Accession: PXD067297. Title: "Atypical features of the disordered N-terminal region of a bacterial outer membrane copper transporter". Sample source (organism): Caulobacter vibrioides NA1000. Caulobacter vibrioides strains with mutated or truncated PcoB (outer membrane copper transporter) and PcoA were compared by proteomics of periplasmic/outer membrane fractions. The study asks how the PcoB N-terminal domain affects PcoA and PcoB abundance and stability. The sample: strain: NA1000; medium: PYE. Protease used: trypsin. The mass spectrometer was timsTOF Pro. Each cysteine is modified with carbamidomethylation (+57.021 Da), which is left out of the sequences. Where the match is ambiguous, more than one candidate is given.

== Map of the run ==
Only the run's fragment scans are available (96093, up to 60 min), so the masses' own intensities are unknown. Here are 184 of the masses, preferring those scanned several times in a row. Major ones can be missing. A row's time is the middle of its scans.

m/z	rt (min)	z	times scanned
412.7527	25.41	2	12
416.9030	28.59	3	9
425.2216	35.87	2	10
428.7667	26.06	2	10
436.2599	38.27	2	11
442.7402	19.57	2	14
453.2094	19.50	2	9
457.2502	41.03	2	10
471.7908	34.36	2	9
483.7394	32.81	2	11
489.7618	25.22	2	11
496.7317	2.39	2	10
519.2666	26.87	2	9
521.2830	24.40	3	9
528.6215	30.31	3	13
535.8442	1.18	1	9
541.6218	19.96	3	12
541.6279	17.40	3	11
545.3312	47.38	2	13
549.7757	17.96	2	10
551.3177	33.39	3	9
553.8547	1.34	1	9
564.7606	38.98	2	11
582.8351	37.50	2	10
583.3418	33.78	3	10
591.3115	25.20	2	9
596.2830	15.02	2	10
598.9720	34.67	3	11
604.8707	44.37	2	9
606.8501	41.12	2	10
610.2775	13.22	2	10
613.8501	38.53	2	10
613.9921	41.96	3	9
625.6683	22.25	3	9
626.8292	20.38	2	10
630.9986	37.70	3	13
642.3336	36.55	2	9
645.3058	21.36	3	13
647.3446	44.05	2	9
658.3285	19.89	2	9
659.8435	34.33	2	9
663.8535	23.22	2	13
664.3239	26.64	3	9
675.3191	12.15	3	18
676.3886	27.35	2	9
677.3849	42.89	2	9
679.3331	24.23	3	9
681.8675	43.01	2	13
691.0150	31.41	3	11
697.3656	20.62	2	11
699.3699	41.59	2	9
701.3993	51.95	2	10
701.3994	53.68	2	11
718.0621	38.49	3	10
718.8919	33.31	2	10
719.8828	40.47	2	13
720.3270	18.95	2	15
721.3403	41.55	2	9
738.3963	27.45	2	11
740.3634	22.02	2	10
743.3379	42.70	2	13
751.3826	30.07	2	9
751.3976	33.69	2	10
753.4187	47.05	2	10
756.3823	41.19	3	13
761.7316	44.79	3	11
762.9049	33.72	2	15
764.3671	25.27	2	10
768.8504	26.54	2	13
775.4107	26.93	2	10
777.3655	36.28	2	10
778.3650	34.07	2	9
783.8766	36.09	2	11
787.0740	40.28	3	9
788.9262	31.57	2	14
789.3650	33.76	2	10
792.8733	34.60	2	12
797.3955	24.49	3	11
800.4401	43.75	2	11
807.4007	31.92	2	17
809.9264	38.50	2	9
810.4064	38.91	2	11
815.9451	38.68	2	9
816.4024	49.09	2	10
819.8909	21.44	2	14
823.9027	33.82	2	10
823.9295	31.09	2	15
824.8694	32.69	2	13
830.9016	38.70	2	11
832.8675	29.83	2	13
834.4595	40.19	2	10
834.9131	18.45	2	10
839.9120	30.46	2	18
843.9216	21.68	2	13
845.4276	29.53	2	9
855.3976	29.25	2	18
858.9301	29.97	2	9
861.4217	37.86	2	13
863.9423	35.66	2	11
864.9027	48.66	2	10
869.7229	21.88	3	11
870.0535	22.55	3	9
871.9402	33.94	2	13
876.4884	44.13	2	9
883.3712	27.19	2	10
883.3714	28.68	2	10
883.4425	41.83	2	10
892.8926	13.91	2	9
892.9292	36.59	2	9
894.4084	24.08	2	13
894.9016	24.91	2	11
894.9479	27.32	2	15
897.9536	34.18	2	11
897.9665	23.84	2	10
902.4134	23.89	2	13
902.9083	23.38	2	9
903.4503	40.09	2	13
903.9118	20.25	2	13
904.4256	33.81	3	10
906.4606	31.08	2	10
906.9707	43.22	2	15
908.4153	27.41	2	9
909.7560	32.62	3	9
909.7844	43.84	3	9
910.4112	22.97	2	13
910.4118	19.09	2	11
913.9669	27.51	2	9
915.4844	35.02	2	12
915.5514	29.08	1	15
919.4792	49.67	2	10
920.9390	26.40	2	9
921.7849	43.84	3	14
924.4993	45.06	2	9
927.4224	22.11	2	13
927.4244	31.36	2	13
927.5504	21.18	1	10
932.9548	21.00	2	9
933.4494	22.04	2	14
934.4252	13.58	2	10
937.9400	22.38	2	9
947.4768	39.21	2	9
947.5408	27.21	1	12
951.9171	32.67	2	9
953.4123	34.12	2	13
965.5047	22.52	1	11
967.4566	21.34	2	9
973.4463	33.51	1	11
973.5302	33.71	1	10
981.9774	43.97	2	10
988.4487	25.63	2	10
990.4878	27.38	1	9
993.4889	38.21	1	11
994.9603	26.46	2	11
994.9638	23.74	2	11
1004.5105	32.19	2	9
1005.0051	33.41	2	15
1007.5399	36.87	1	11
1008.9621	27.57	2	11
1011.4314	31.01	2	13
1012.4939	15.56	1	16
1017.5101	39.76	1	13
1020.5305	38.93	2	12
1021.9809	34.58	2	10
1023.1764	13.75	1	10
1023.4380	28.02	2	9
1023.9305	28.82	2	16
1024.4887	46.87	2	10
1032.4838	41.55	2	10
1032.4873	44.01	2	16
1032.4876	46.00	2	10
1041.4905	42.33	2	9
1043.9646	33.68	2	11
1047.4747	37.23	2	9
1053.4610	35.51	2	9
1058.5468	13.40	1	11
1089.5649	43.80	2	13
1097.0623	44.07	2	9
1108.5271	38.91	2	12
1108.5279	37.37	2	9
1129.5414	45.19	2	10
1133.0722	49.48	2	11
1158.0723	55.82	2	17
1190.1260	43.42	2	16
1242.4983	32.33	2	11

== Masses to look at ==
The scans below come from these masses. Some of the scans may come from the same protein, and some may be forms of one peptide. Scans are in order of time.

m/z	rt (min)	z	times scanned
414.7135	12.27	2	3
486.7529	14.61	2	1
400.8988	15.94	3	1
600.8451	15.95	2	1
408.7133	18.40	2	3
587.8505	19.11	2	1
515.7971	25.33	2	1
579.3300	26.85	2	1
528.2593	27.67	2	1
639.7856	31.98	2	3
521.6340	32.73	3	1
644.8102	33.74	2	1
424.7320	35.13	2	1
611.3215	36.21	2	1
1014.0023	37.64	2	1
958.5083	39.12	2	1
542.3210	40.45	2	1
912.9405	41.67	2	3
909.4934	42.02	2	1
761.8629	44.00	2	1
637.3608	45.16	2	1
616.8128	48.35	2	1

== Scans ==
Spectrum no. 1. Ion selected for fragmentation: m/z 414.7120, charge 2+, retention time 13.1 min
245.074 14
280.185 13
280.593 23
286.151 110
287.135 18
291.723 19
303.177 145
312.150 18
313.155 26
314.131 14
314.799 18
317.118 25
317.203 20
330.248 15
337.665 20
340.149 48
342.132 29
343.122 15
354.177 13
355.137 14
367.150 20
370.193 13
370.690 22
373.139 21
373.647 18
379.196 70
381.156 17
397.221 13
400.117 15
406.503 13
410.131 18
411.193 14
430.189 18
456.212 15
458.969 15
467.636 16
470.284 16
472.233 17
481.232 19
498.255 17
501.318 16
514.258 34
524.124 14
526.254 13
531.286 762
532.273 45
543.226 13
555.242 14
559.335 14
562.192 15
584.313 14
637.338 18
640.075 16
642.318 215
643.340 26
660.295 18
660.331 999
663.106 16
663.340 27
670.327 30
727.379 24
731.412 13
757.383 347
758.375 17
Matches: {"APEDIAGR": "fairly confident"}
Fragment annotation: 660.331 y6+, 531.286 y5+, 757.383 y7+, 642.318 y6-H2O+, 303.177 y3+, 286.151 y3-NH3+, 379.196 y7++, 514.258 y5-NH3+, 342.132 PED internal, 498.255 a5+, 526.254 b5+, 370.193 y7-H2O++

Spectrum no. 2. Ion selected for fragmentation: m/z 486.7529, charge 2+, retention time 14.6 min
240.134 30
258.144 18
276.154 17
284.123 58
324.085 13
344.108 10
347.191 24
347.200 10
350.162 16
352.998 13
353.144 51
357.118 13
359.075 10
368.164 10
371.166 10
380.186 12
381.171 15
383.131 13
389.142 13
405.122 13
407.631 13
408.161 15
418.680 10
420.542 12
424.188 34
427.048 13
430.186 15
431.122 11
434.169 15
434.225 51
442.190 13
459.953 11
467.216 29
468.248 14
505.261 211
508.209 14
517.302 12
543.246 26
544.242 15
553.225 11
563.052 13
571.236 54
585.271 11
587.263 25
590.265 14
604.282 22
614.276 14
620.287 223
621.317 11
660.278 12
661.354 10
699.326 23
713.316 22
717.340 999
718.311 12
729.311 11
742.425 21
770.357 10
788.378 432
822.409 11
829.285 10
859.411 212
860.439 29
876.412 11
Matches: {"LAAPDASAEK": "confident"}
Fragment annotation: 717.340 y7+, 788.378 y8+, 620.287 y6+, 859.411 y9+, 505.261 y5+, 284.123 APD internal, 571.236 PDASAE internal, 434.225 y4+, 240.134 AAP internal, 347.191 y3+, 699.326 y7-H2O+, 258.144 y2-H2O+, 276.154 y2+, 350.162 y7-H2O++, 468.248 b5+, 442.190 PDASA internal, 770.357 y8-H2O+

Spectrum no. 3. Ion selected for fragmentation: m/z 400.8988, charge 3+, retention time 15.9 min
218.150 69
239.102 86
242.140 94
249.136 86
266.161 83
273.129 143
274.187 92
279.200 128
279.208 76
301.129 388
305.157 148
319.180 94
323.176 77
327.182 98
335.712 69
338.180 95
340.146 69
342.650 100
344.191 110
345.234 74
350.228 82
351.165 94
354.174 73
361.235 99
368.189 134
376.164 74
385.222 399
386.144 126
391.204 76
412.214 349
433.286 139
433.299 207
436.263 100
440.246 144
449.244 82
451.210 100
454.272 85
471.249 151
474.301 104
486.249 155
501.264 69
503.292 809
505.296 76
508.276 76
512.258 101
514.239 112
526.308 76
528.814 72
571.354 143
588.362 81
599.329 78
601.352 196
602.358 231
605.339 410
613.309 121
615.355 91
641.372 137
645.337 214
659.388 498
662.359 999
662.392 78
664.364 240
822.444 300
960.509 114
Matches: {"LKHYGVTNLR": "fairly confident"}
Fragment annotation: 503.292 y4+, 659.388 y6+, 385.222 y3-NH3+, 822.444 y7+, 602.358 y5+, 471.249 y8-H2O++, 641.372 y6-H2O+, 361.235 b3-H2O+, 599.329 b5+

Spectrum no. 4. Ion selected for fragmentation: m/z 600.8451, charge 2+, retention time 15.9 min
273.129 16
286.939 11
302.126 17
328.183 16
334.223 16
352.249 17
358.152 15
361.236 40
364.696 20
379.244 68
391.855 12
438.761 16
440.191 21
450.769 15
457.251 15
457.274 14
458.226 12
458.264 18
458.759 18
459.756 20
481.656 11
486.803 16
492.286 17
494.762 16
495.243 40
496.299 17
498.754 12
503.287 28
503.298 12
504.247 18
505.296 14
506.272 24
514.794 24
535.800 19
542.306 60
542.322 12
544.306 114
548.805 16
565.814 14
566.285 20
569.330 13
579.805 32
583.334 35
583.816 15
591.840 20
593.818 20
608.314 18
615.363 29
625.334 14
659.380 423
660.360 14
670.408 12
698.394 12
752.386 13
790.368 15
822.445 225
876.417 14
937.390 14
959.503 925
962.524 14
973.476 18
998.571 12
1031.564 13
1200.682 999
Same neutral mass as scan 3, in a different charge state and at about the same time. Recurring here: that scan's y4+, y6+ and y7+.
Matches: {"LKHYGVTNLR": "confident"}
Fragment annotation: 1200.682 prec+, 959.503 y8+, 659.380 y6+, 822.445 y7+, 544.306 y9++, 379.244 b3+, 542.306 b4+, 361.236 b3-H2O+, 591.840 prec-H2O++, 358.152 HYG internal, 457.251 b8++, 698.394 b6+, 503.298 y4+

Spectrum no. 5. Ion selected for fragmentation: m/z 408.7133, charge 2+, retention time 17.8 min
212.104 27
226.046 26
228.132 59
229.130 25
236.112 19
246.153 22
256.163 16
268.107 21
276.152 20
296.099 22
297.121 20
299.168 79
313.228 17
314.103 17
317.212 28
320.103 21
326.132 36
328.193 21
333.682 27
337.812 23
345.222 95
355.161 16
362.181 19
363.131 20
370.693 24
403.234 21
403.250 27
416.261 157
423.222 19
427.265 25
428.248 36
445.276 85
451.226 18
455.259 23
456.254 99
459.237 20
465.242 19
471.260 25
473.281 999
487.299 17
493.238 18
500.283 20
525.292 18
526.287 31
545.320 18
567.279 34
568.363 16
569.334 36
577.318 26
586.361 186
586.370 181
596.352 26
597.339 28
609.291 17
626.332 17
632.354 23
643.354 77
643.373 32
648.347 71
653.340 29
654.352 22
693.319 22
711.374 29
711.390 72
Matches: {"DDLGAVAR": "confident"}
Fragment annotation: 473.281 y5+, 586.370 y6+, 416.261 y4+, 456.254 y5-NH3+, 345.222 y3+, 299.168 GAVA internal, 228.132 GAV internal, 326.132 b3-H2O+, 569.334 y6-NH3+, 229.130 y2-NH3+, 246.153 y2+, 328.193 y3-NH3+

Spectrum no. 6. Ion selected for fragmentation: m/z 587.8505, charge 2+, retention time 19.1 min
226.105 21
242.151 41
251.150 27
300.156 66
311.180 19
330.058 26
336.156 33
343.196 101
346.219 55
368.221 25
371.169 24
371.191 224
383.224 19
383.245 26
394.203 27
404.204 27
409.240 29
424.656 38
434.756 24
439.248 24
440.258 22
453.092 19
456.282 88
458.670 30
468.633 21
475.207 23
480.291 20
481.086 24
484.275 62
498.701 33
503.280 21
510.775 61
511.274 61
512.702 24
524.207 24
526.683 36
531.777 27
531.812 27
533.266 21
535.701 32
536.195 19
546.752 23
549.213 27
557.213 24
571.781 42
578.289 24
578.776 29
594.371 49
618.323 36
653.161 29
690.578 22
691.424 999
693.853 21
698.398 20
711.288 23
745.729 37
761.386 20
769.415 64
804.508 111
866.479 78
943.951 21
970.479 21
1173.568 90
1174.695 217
Matches: {"IEGAIPPPPKR": "fairly confident"}
Fragment annotation: 691.424 y6+, 371.191 b4+, 1174.695 prec+, 804.508 y7+, 343.196 a4+, 456.282 a5+, 300.156 b3+, 484.275 b5+, 346.219 y6++, 594.371 y5+, 242.151 GAI internal, 383.245 y3-NH3+, 480.291 y4-NH3+

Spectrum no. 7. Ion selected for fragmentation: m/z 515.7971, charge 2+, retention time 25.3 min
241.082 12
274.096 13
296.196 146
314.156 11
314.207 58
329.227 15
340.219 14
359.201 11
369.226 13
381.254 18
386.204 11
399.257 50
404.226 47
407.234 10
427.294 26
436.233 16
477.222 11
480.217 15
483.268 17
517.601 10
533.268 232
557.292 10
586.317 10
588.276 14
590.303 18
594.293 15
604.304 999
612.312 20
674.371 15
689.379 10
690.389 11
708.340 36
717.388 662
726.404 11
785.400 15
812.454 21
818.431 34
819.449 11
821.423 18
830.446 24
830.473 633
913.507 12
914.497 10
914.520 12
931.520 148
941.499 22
Matches: {"VTLLAEQTR": "confident"}
Fragment annotation: 604.304 y5+, 717.388 y6+, 830.473 y7+, 533.268 y4+, 931.520 y8+, 296.196 b3-H2O+, 314.207 b3+, 399.257 TLLA internal, 404.226 y3+, 427.294 b4+, 913.507 y8-H2O+, 359.201 y6++, 914.497 y8-NH3+
Looks chimeric with: GGAHITGGGLIENPPR (3+), giving 369.226 y3+, 436.233 b5+, 483.268 y4+, 612.312 y5+, 708.340 b9+, 821.423 b10+

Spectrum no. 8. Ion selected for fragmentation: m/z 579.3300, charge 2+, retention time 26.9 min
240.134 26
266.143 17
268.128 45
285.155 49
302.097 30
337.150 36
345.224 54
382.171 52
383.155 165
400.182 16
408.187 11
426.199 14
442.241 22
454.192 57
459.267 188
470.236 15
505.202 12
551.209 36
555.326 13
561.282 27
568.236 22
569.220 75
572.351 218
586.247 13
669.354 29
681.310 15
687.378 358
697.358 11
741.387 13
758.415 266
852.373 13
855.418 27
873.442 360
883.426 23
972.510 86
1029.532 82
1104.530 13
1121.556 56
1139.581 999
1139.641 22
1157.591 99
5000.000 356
Matches: not identified
A peptide near this m/z would explain some peaks: QGVDADINGLR (2+), giving 285.155 b3+, 345.224 y3+, 400.182 b4+, 459.267 y4+, 572.351 y5+, 586.247 b6+, 687.378 y6+, 758.415 y7+, 873.442 y8+, 972.510 y9+, 1029.532 y10+

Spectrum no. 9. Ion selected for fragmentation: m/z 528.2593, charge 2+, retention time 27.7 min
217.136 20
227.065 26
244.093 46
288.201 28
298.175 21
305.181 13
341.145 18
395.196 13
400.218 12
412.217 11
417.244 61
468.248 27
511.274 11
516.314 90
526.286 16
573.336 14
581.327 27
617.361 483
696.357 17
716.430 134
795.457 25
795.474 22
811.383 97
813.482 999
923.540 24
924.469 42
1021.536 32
Matches: {"MIDDLYSAK": "fairly confident"}
Fragment annotation: 811.383 y7+, 924.469 y8+, 581.327 y5+, 468.248 y4+, 217.136 a2+, 696.357 y6+, 305.181 y3+
Looks chimeric with: DQPVTVELR (2+), giving 244.093 b2+, 288.201 y2+, 341.145 b3+, 417.244 y3+, 516.314 y4+, 617.361 y5+, 716.430 y6+, 813.482 y7+

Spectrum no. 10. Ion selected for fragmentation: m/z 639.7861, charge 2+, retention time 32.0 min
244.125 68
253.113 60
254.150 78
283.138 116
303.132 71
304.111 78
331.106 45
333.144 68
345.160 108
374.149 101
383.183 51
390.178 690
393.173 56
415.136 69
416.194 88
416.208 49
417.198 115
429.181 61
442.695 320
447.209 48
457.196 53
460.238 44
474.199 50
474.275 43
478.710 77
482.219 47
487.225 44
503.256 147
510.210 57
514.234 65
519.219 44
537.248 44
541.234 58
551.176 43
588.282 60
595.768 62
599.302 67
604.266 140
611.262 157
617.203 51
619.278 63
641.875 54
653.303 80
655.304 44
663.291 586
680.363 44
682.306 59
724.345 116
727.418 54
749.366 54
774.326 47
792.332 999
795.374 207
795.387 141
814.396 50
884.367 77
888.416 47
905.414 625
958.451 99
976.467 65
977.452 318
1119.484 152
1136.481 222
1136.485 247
Matches: {"AACALECIHAY": "confident"}
Fragment annotation: 792.332 y6+, 390.178 y3+, 905.414 y7+, 663.291 y5+, 1136.485 y9+, 503.256 y4+, 604.266 y10++, 345.160 CAL internal, 374.149 b4+, 958.451 y8-H2O+, 416.194 ACAL internal, 976.467 y8+, 253.113 y2+, 474.199 CALE internal, 482.219 CIHA internal, 774.326 y6-H2O+, 487.225 b5+

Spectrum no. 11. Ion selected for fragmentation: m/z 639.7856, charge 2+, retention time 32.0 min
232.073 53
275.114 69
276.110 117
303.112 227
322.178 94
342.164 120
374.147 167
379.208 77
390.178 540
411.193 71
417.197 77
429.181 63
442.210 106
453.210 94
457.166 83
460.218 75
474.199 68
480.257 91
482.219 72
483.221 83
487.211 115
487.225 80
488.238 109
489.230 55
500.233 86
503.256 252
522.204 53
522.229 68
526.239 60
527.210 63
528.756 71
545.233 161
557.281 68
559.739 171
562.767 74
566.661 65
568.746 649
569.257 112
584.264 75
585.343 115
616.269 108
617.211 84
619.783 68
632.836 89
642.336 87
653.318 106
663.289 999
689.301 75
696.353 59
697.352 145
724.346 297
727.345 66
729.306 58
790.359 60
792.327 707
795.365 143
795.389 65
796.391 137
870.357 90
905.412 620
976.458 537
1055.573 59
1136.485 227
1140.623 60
Same precursor as scan 10 and at about the same time. The peaks in common include that scan's b5+, y3+, y4+, y5+, y6+, y7+, y8+ and y9+.
Matches: {"AACALECIHAY": "confident"}
Fragment annotation: 663.289 y5+, 792.327 y6+, 568.746 y9++, 905.412 y7+, 390.178 y3+, 976.458 y8+, 503.256 y4+, 303.112 b3+, 1136.485 y9+, 559.739 y9-H2O++, 374.147 b4+, 616.269 b6+, 453.210 y7++, 487.225 b5+, 275.114 a3+, 474.199 CALE internal, 232.073 AC internal

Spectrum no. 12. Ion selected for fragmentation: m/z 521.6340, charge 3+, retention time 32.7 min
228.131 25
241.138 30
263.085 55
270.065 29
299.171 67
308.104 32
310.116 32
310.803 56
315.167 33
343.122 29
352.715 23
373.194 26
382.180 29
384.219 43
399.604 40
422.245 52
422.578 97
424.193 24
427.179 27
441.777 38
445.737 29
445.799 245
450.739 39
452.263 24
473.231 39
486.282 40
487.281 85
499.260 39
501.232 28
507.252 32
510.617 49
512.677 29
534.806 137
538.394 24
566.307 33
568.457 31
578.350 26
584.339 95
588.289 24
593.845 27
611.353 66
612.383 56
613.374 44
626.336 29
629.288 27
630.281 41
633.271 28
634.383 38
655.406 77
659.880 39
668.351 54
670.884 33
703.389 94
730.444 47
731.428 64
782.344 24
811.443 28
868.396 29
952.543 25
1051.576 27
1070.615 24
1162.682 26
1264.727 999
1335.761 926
Matches: {"NIAPVWVQQPVRR": "fairly confident"}
Fragment annotation: 1264.727 y10+, 1335.761 y11+, 534.806 y8++, 584.339 y9++, 299.171 b3+, 422.245 y10+++, 1051.576 y8-NH3+, 228.131 b2+

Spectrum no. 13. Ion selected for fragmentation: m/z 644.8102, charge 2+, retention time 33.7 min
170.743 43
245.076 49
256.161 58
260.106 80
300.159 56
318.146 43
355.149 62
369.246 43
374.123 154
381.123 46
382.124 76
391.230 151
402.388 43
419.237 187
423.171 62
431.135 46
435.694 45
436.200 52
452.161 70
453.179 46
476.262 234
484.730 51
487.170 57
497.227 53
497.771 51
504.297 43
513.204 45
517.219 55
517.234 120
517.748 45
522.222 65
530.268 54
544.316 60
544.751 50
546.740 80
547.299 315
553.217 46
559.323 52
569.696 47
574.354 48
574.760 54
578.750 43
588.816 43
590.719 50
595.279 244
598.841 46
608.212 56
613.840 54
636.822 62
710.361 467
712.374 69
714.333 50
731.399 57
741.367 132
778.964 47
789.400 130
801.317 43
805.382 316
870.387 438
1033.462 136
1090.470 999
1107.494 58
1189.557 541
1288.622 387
Matches: {"VVGYCYAGPFR": "confident"}
Fragment annotation: 1090.470 y9+, 1189.557 y10+, 710.361 y6+, 870.387 b8+, 1288.622 prec+, 547.299 y5+, 595.279 y10++, 476.262 y4+, 419.237 b4+, 1033.462 y8+, 517.234 y8++, 452.161 CYAG internal, 256.161 b3+, 487.170 YCY internal, 530.268 y5-NH3+, 381.123 GYC internal, 435.694 y7++

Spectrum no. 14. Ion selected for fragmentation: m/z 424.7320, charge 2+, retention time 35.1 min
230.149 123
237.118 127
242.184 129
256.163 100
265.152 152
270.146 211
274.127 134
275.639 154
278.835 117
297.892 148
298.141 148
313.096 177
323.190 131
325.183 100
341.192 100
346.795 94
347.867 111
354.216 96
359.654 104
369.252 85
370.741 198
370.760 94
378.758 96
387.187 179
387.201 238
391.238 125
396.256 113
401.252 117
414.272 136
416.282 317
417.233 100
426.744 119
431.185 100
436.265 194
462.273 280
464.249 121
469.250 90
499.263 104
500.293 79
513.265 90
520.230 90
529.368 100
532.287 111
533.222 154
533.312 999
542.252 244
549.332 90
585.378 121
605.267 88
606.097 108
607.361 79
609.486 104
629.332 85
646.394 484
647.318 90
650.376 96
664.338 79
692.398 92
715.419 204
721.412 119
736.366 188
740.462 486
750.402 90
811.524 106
Matches: {"DSLAAMLK": "confident"}
Fragment annotation: 533.312 y5+, 646.394 y6+, 462.273 y4+, 715.419 y7-H2O+, 387.187 b4+, 298.141 b3-H2O+, 242.184 y2-H2O+, 391.238 y3+, 256.163 LAA internal

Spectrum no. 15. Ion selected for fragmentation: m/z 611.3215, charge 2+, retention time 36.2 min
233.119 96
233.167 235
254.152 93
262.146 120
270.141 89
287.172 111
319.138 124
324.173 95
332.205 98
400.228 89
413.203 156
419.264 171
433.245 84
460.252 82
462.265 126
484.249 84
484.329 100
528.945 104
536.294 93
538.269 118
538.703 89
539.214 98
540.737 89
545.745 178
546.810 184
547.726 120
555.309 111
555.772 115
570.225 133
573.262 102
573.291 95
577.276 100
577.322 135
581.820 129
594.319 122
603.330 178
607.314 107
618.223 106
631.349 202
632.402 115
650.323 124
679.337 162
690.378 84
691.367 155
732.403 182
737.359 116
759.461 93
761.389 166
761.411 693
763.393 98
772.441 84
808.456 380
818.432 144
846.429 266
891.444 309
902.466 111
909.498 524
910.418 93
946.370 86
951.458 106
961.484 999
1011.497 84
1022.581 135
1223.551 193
Matches: {"LFAEAVESIDK": "fairly confident"}
Fragment annotation: 961.484 y9+, 761.411 y7+, 233.167 a2+, 631.349 b6+, 573.291 y5-H2O+, 690.378 y6+

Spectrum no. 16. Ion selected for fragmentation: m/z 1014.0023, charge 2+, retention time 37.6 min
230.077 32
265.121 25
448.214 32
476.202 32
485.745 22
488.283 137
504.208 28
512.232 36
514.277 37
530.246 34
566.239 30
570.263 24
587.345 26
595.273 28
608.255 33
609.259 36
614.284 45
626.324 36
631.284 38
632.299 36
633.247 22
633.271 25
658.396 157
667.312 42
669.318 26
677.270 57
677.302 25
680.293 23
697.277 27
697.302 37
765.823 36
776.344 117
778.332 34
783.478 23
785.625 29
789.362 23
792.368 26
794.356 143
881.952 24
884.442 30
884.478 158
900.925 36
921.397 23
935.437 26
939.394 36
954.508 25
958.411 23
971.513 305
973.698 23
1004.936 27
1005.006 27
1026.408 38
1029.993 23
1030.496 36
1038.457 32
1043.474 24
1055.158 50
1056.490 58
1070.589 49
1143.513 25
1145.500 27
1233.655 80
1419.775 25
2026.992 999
Matches: {"YTVEDSVYVSPEAVGAGVGK": "fairly confident"}
Fragment annotation: 2026.992 prec+, 971.513 y11+, 884.478 y10+, 658.396 y8+, 794.356 b7+, 488.283 y6+, 776.344 b7-H2O+, 1233.655 y13+, 1056.490 b9+, 677.270 b6-H2O+, 1070.589 y12+, 939.394 b8-H2O+, 608.255 b5+, 1005.006 prec-H2O++, 587.345 y7+, 265.121 b2+, 1143.513 b10+, 1419.775 y15+, 881.952 y18++

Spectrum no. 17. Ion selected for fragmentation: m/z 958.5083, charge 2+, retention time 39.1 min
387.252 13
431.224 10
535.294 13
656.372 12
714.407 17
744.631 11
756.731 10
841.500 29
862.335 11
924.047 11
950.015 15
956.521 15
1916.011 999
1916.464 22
Matches: {"LFAEAVESIDKGPVEGVR": "tentative"}
Fragment annotation: 1916.011 prec+, 841.500 y8+, 950.015 prec-NH3++, 956.521 y9+, 535.294 y10++, 656.372 y6+

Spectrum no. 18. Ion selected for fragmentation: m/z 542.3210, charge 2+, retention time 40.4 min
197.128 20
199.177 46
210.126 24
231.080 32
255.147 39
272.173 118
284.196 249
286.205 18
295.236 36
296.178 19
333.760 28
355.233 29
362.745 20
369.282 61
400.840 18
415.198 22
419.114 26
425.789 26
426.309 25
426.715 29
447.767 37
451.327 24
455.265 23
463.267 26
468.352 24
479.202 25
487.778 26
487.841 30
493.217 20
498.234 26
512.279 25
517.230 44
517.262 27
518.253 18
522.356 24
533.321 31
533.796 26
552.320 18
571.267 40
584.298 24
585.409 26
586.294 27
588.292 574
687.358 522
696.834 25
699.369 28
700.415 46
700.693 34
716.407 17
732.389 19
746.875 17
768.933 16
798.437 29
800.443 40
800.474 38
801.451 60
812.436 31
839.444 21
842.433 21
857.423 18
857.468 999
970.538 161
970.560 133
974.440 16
Matches: {"ILGLVANMPR": "confident"}
Fragment annotation: 857.468 y8+, 588.292 y5+, 687.358 y6+, 284.196 b3+, 970.560 y9+, 272.173 y2+, 199.177 a2+, 800.443 y7+, 571.267 y5-NH3+, 255.147 y2-NH3+, 533.321 prec-H2O++, 517.262 y4+

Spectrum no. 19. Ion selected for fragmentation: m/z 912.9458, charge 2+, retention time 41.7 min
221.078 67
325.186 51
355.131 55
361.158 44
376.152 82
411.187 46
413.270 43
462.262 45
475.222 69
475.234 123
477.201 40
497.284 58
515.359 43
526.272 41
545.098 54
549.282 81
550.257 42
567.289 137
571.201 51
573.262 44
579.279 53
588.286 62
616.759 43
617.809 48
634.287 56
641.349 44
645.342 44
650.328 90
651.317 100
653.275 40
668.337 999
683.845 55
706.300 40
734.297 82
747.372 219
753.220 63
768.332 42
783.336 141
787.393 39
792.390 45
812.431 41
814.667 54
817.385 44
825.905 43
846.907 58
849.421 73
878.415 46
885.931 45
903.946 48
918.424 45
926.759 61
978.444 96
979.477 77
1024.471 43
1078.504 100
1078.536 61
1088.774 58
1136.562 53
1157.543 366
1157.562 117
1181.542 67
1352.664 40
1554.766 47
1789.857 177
Matches: {"PLNGGGATPPDTPGMSLSGV": "fairly confident"}
Fragment annotation: 668.337 b8+, 1157.543 y12+, 747.372 y8+, 567.289 b7+, 1157.562 b13-H2O+, 651.317 b8-NH3+, 1078.504 b12+, 650.328 y7+, 549.282 b7-H2O+, 325.186 b3+, 903.946 prec-H2O++, 411.187 TPPD internal, 462.262 y5+, 550.257 b7-NH3+

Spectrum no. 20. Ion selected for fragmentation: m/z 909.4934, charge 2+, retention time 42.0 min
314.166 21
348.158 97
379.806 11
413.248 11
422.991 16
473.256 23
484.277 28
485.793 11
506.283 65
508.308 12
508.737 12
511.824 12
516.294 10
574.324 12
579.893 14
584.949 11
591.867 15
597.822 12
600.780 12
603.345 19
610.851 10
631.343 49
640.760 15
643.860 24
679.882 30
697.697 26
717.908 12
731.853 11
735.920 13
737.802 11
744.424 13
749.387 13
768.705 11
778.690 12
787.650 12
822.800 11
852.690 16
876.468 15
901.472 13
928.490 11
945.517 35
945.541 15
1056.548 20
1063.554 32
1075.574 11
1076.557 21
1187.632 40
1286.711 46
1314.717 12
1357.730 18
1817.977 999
Matches: {"FAELAVLEPVKDYPAR": "fairly confident"}
Fragment annotation: 1817.977 prec+, 348.158 b3+, 631.343 b6+, 1286.711 y11+, 1187.632 y10+, 945.517 y8+, 643.860 y11++, 473.256 y8++, 1056.548 y9-H2O+, 603.345 a6+, 1357.730 y12+, 744.424 b7+, 735.920 y13++, 749.387 y6+, 928.490 y8-NH3+

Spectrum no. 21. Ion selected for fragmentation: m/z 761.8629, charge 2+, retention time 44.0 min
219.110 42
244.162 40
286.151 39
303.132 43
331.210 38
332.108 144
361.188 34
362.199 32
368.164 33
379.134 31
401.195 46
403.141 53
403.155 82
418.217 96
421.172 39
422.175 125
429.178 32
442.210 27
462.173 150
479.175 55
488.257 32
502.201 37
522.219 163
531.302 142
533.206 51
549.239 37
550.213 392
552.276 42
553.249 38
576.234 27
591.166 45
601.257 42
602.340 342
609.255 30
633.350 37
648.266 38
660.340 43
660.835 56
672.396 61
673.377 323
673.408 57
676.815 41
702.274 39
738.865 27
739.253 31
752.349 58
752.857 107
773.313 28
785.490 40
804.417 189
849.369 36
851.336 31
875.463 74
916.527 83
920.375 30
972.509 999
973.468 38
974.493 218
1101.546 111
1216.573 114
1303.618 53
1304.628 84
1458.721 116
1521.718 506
Matches: {"AFSDEPAMAAIGWR picked at isotope +1": "fairly confident"}
Fragment annotation: 972.509 y9+, 1521.718 prec+, 550.213 b5+, 602.340 y5+, 673.377 y6+, 804.417 y7+, 522.219 a5+, 332.108 SDE internal, 531.302 y4+, 1216.573 y11+, 1101.546 y10+, 752.857 prec-NH3++, 418.217 y3+, 1304.628 y12+ M+1, 403.155 b4-H2O+, 875.463 y8+, 752.349 prec-H2O++, 479.175 FSDE internal, 1303.618 y12+, 401.195 y3-NH3+, 219.110 b2+, 421.172 b4+, 429.178 EPAM internal, 920.375 b9+, 442.210 PAMAA internal

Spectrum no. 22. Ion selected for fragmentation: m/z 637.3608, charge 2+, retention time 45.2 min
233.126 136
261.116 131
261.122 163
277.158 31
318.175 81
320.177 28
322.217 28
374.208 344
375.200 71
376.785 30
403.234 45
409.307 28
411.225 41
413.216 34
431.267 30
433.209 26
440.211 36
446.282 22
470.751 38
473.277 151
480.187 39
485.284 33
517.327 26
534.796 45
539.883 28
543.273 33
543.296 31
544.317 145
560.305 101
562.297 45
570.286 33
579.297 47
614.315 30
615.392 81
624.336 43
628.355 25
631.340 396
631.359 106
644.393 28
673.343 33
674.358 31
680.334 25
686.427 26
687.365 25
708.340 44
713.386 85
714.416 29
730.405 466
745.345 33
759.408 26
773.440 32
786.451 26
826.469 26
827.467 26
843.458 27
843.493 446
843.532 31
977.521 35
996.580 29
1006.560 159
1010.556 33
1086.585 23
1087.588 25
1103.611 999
Matches: {"GLPYLVAELNGK": "confident"}
Fragment annotation: 1103.611 y10+, 730.405 y7+, 843.493 y8+, 631.340 y6+, 374.208 LPY internal, 261.122 PY internal, 1006.560 y9+, 473.277 PYLV internal, 544.317 b5+, 233.126 PY-CO internal, 560.305 y5+, 713.386 y7-NH3+, 318.175 y3+, 413.216 b4-H2O+, 543.273 y5-NH3+, 543.296 y10-H2O++, 431.267 y4+, 614.315 y6-NH3+, 714.416 b7+, 843.458 b8+, 827.467 y8-NH3+ M+1, 686.427 a7+, 826.469 y8-NH3+, 628.355 prec-H2O++, 1087.588 y10-NH3+ M+1, 1086.585 y10-NH3+

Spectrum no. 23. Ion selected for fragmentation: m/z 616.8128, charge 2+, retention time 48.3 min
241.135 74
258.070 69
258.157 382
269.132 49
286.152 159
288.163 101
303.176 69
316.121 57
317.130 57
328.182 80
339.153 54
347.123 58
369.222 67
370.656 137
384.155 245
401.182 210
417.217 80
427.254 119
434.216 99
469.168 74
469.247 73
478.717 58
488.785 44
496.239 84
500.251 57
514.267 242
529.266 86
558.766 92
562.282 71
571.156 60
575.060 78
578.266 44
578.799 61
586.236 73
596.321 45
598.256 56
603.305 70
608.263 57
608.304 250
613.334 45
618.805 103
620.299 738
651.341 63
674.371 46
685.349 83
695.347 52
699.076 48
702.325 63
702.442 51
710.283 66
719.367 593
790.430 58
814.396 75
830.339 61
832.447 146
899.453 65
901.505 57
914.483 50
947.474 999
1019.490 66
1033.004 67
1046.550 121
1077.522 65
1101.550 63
Matches: {"WVDLVWMQR": "confident"}
Fragment annotation: 947.474 y7+, 620.299 y4+, 719.367 y5+, 258.157 a2+, 608.304 prec-NH3++, 514.267 b4+, 401.182 b3+, 286.152 b2+, 832.447 y6+, 1046.550 y8+, 427.254 VDLV internal, 434.216 y3+, 303.176 y2+, 613.334 b5+

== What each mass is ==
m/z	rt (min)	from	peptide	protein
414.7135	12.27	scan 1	APEDIAGR	upp
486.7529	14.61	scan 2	LAAPDASAEK	Transport protein (A0A0H3C5Z9)
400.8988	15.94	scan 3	LKHYGVTNLR	upp
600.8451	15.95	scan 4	LKHYGVTNLR	upp
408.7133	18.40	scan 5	DDLGAVAR	Dimethylallyltransferase/geranyltranstransferase (A0A0H3C9P5)
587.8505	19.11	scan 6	IEGAIPPPPKR	Phosphonates transport system permease protein phnE (A0A0H3C553)
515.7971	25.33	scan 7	VTLLAEQTR	Dimethylallyltransferase/geranyltranstransferase (A0A0H3C9P5)
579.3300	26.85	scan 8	not assigned	-
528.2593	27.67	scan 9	MIDDLYSAK	Transport protein (A0A0H3C5Z9)
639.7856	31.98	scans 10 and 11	AACALECIHAY	Dimethylallyltransferase/geranyltranstransferase (A0A0H3C9P5)
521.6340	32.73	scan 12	NIAPVWVQQPVRR	Phosphonates transport system permease protein phnE (A0A0H3C553)
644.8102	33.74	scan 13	VVGYCYAGPFR	Phosphinothricin N-acetyltransferase (A0A0H3C6W1)
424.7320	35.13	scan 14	DSLAAMLK	Transport protein (A0A0H3C5Z9)
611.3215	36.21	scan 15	LFAEAVESIDK	Phosphonates transport system permease protein phnE (A0A0H3C553)
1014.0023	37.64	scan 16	YTVEDSVYVSPEAVGAGVGK	Phosphinothricin N-acetyltransferase (A0A0H3C6W1)
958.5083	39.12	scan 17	LFAEAVESIDKGPVEGVR (uncertain)	Phosphonates transport system permease protein phnE (A0A0H3C553), if the peptide is right
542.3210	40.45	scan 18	ILGLVANMPR	Transport protein (A0A0H3C5Z9)
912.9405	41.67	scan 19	PLNGGGATPPDTPGMSLSGV	Phosphinothricin N-acetyltransferase (A0A0H3C6W1)
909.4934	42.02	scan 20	FAELAVLEPVKDYPAR	Transport protein (A0A0H3C5Z9)
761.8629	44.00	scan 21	AFSDEPAMAAIGWR picked at isotope +1	Methylcrotonyl-CoA carboxylase biotin-containing subunit (A0A0H3C9X8)
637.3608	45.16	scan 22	GLPYLVAELNGK	Phosphinothricin N-acetyltransferase (A0A0H3C6W1)
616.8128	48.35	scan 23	WVDLVWMQR	Phosphinothricin N-acetyltransferase (A0A0H3C6W1)

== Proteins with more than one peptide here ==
- Scans 1, 3 and 4: 2 peptides of Uracil phosphoribosyltransferase (upp, B8GYP3). These scans cover residues 118-125 and 147-156 of its 209 residues.
- Scans 2, 9, 14, 18 and 20: 5 peptides of Transport protein (CCNA_00494, A0A0H3C5Z9). These scans cover residues 1-19, 23-32, 89-96 and 106-121 of its 153 residues.
- Scans 5, 7, 10 and 11: 3 peptides of Dimethylallyltransferase/geranyltranstransferase (CCNA_02150, A0A0H3C9P5). These scans cover residues 70-80, 167-174 and 261-269 of its 294 residues.
- Scans 6, 12 and 15: 3 peptides of Phosphonates transport system permease protein phnE (CCNA_00368, A0A0H3C553). These scans cover residues 8-18, 116-128 and 171-181 of its 278 residues. Scan 17 may belong here too.
- Scans 13, 16, 19, 22 and 23: 5 peptides of Phosphinothricin N-acetyltransferase (CCNA_00984, A0A0H3C6W1). These scans cover residues 52-74, 81-100 and 155-183 of its 183 residues.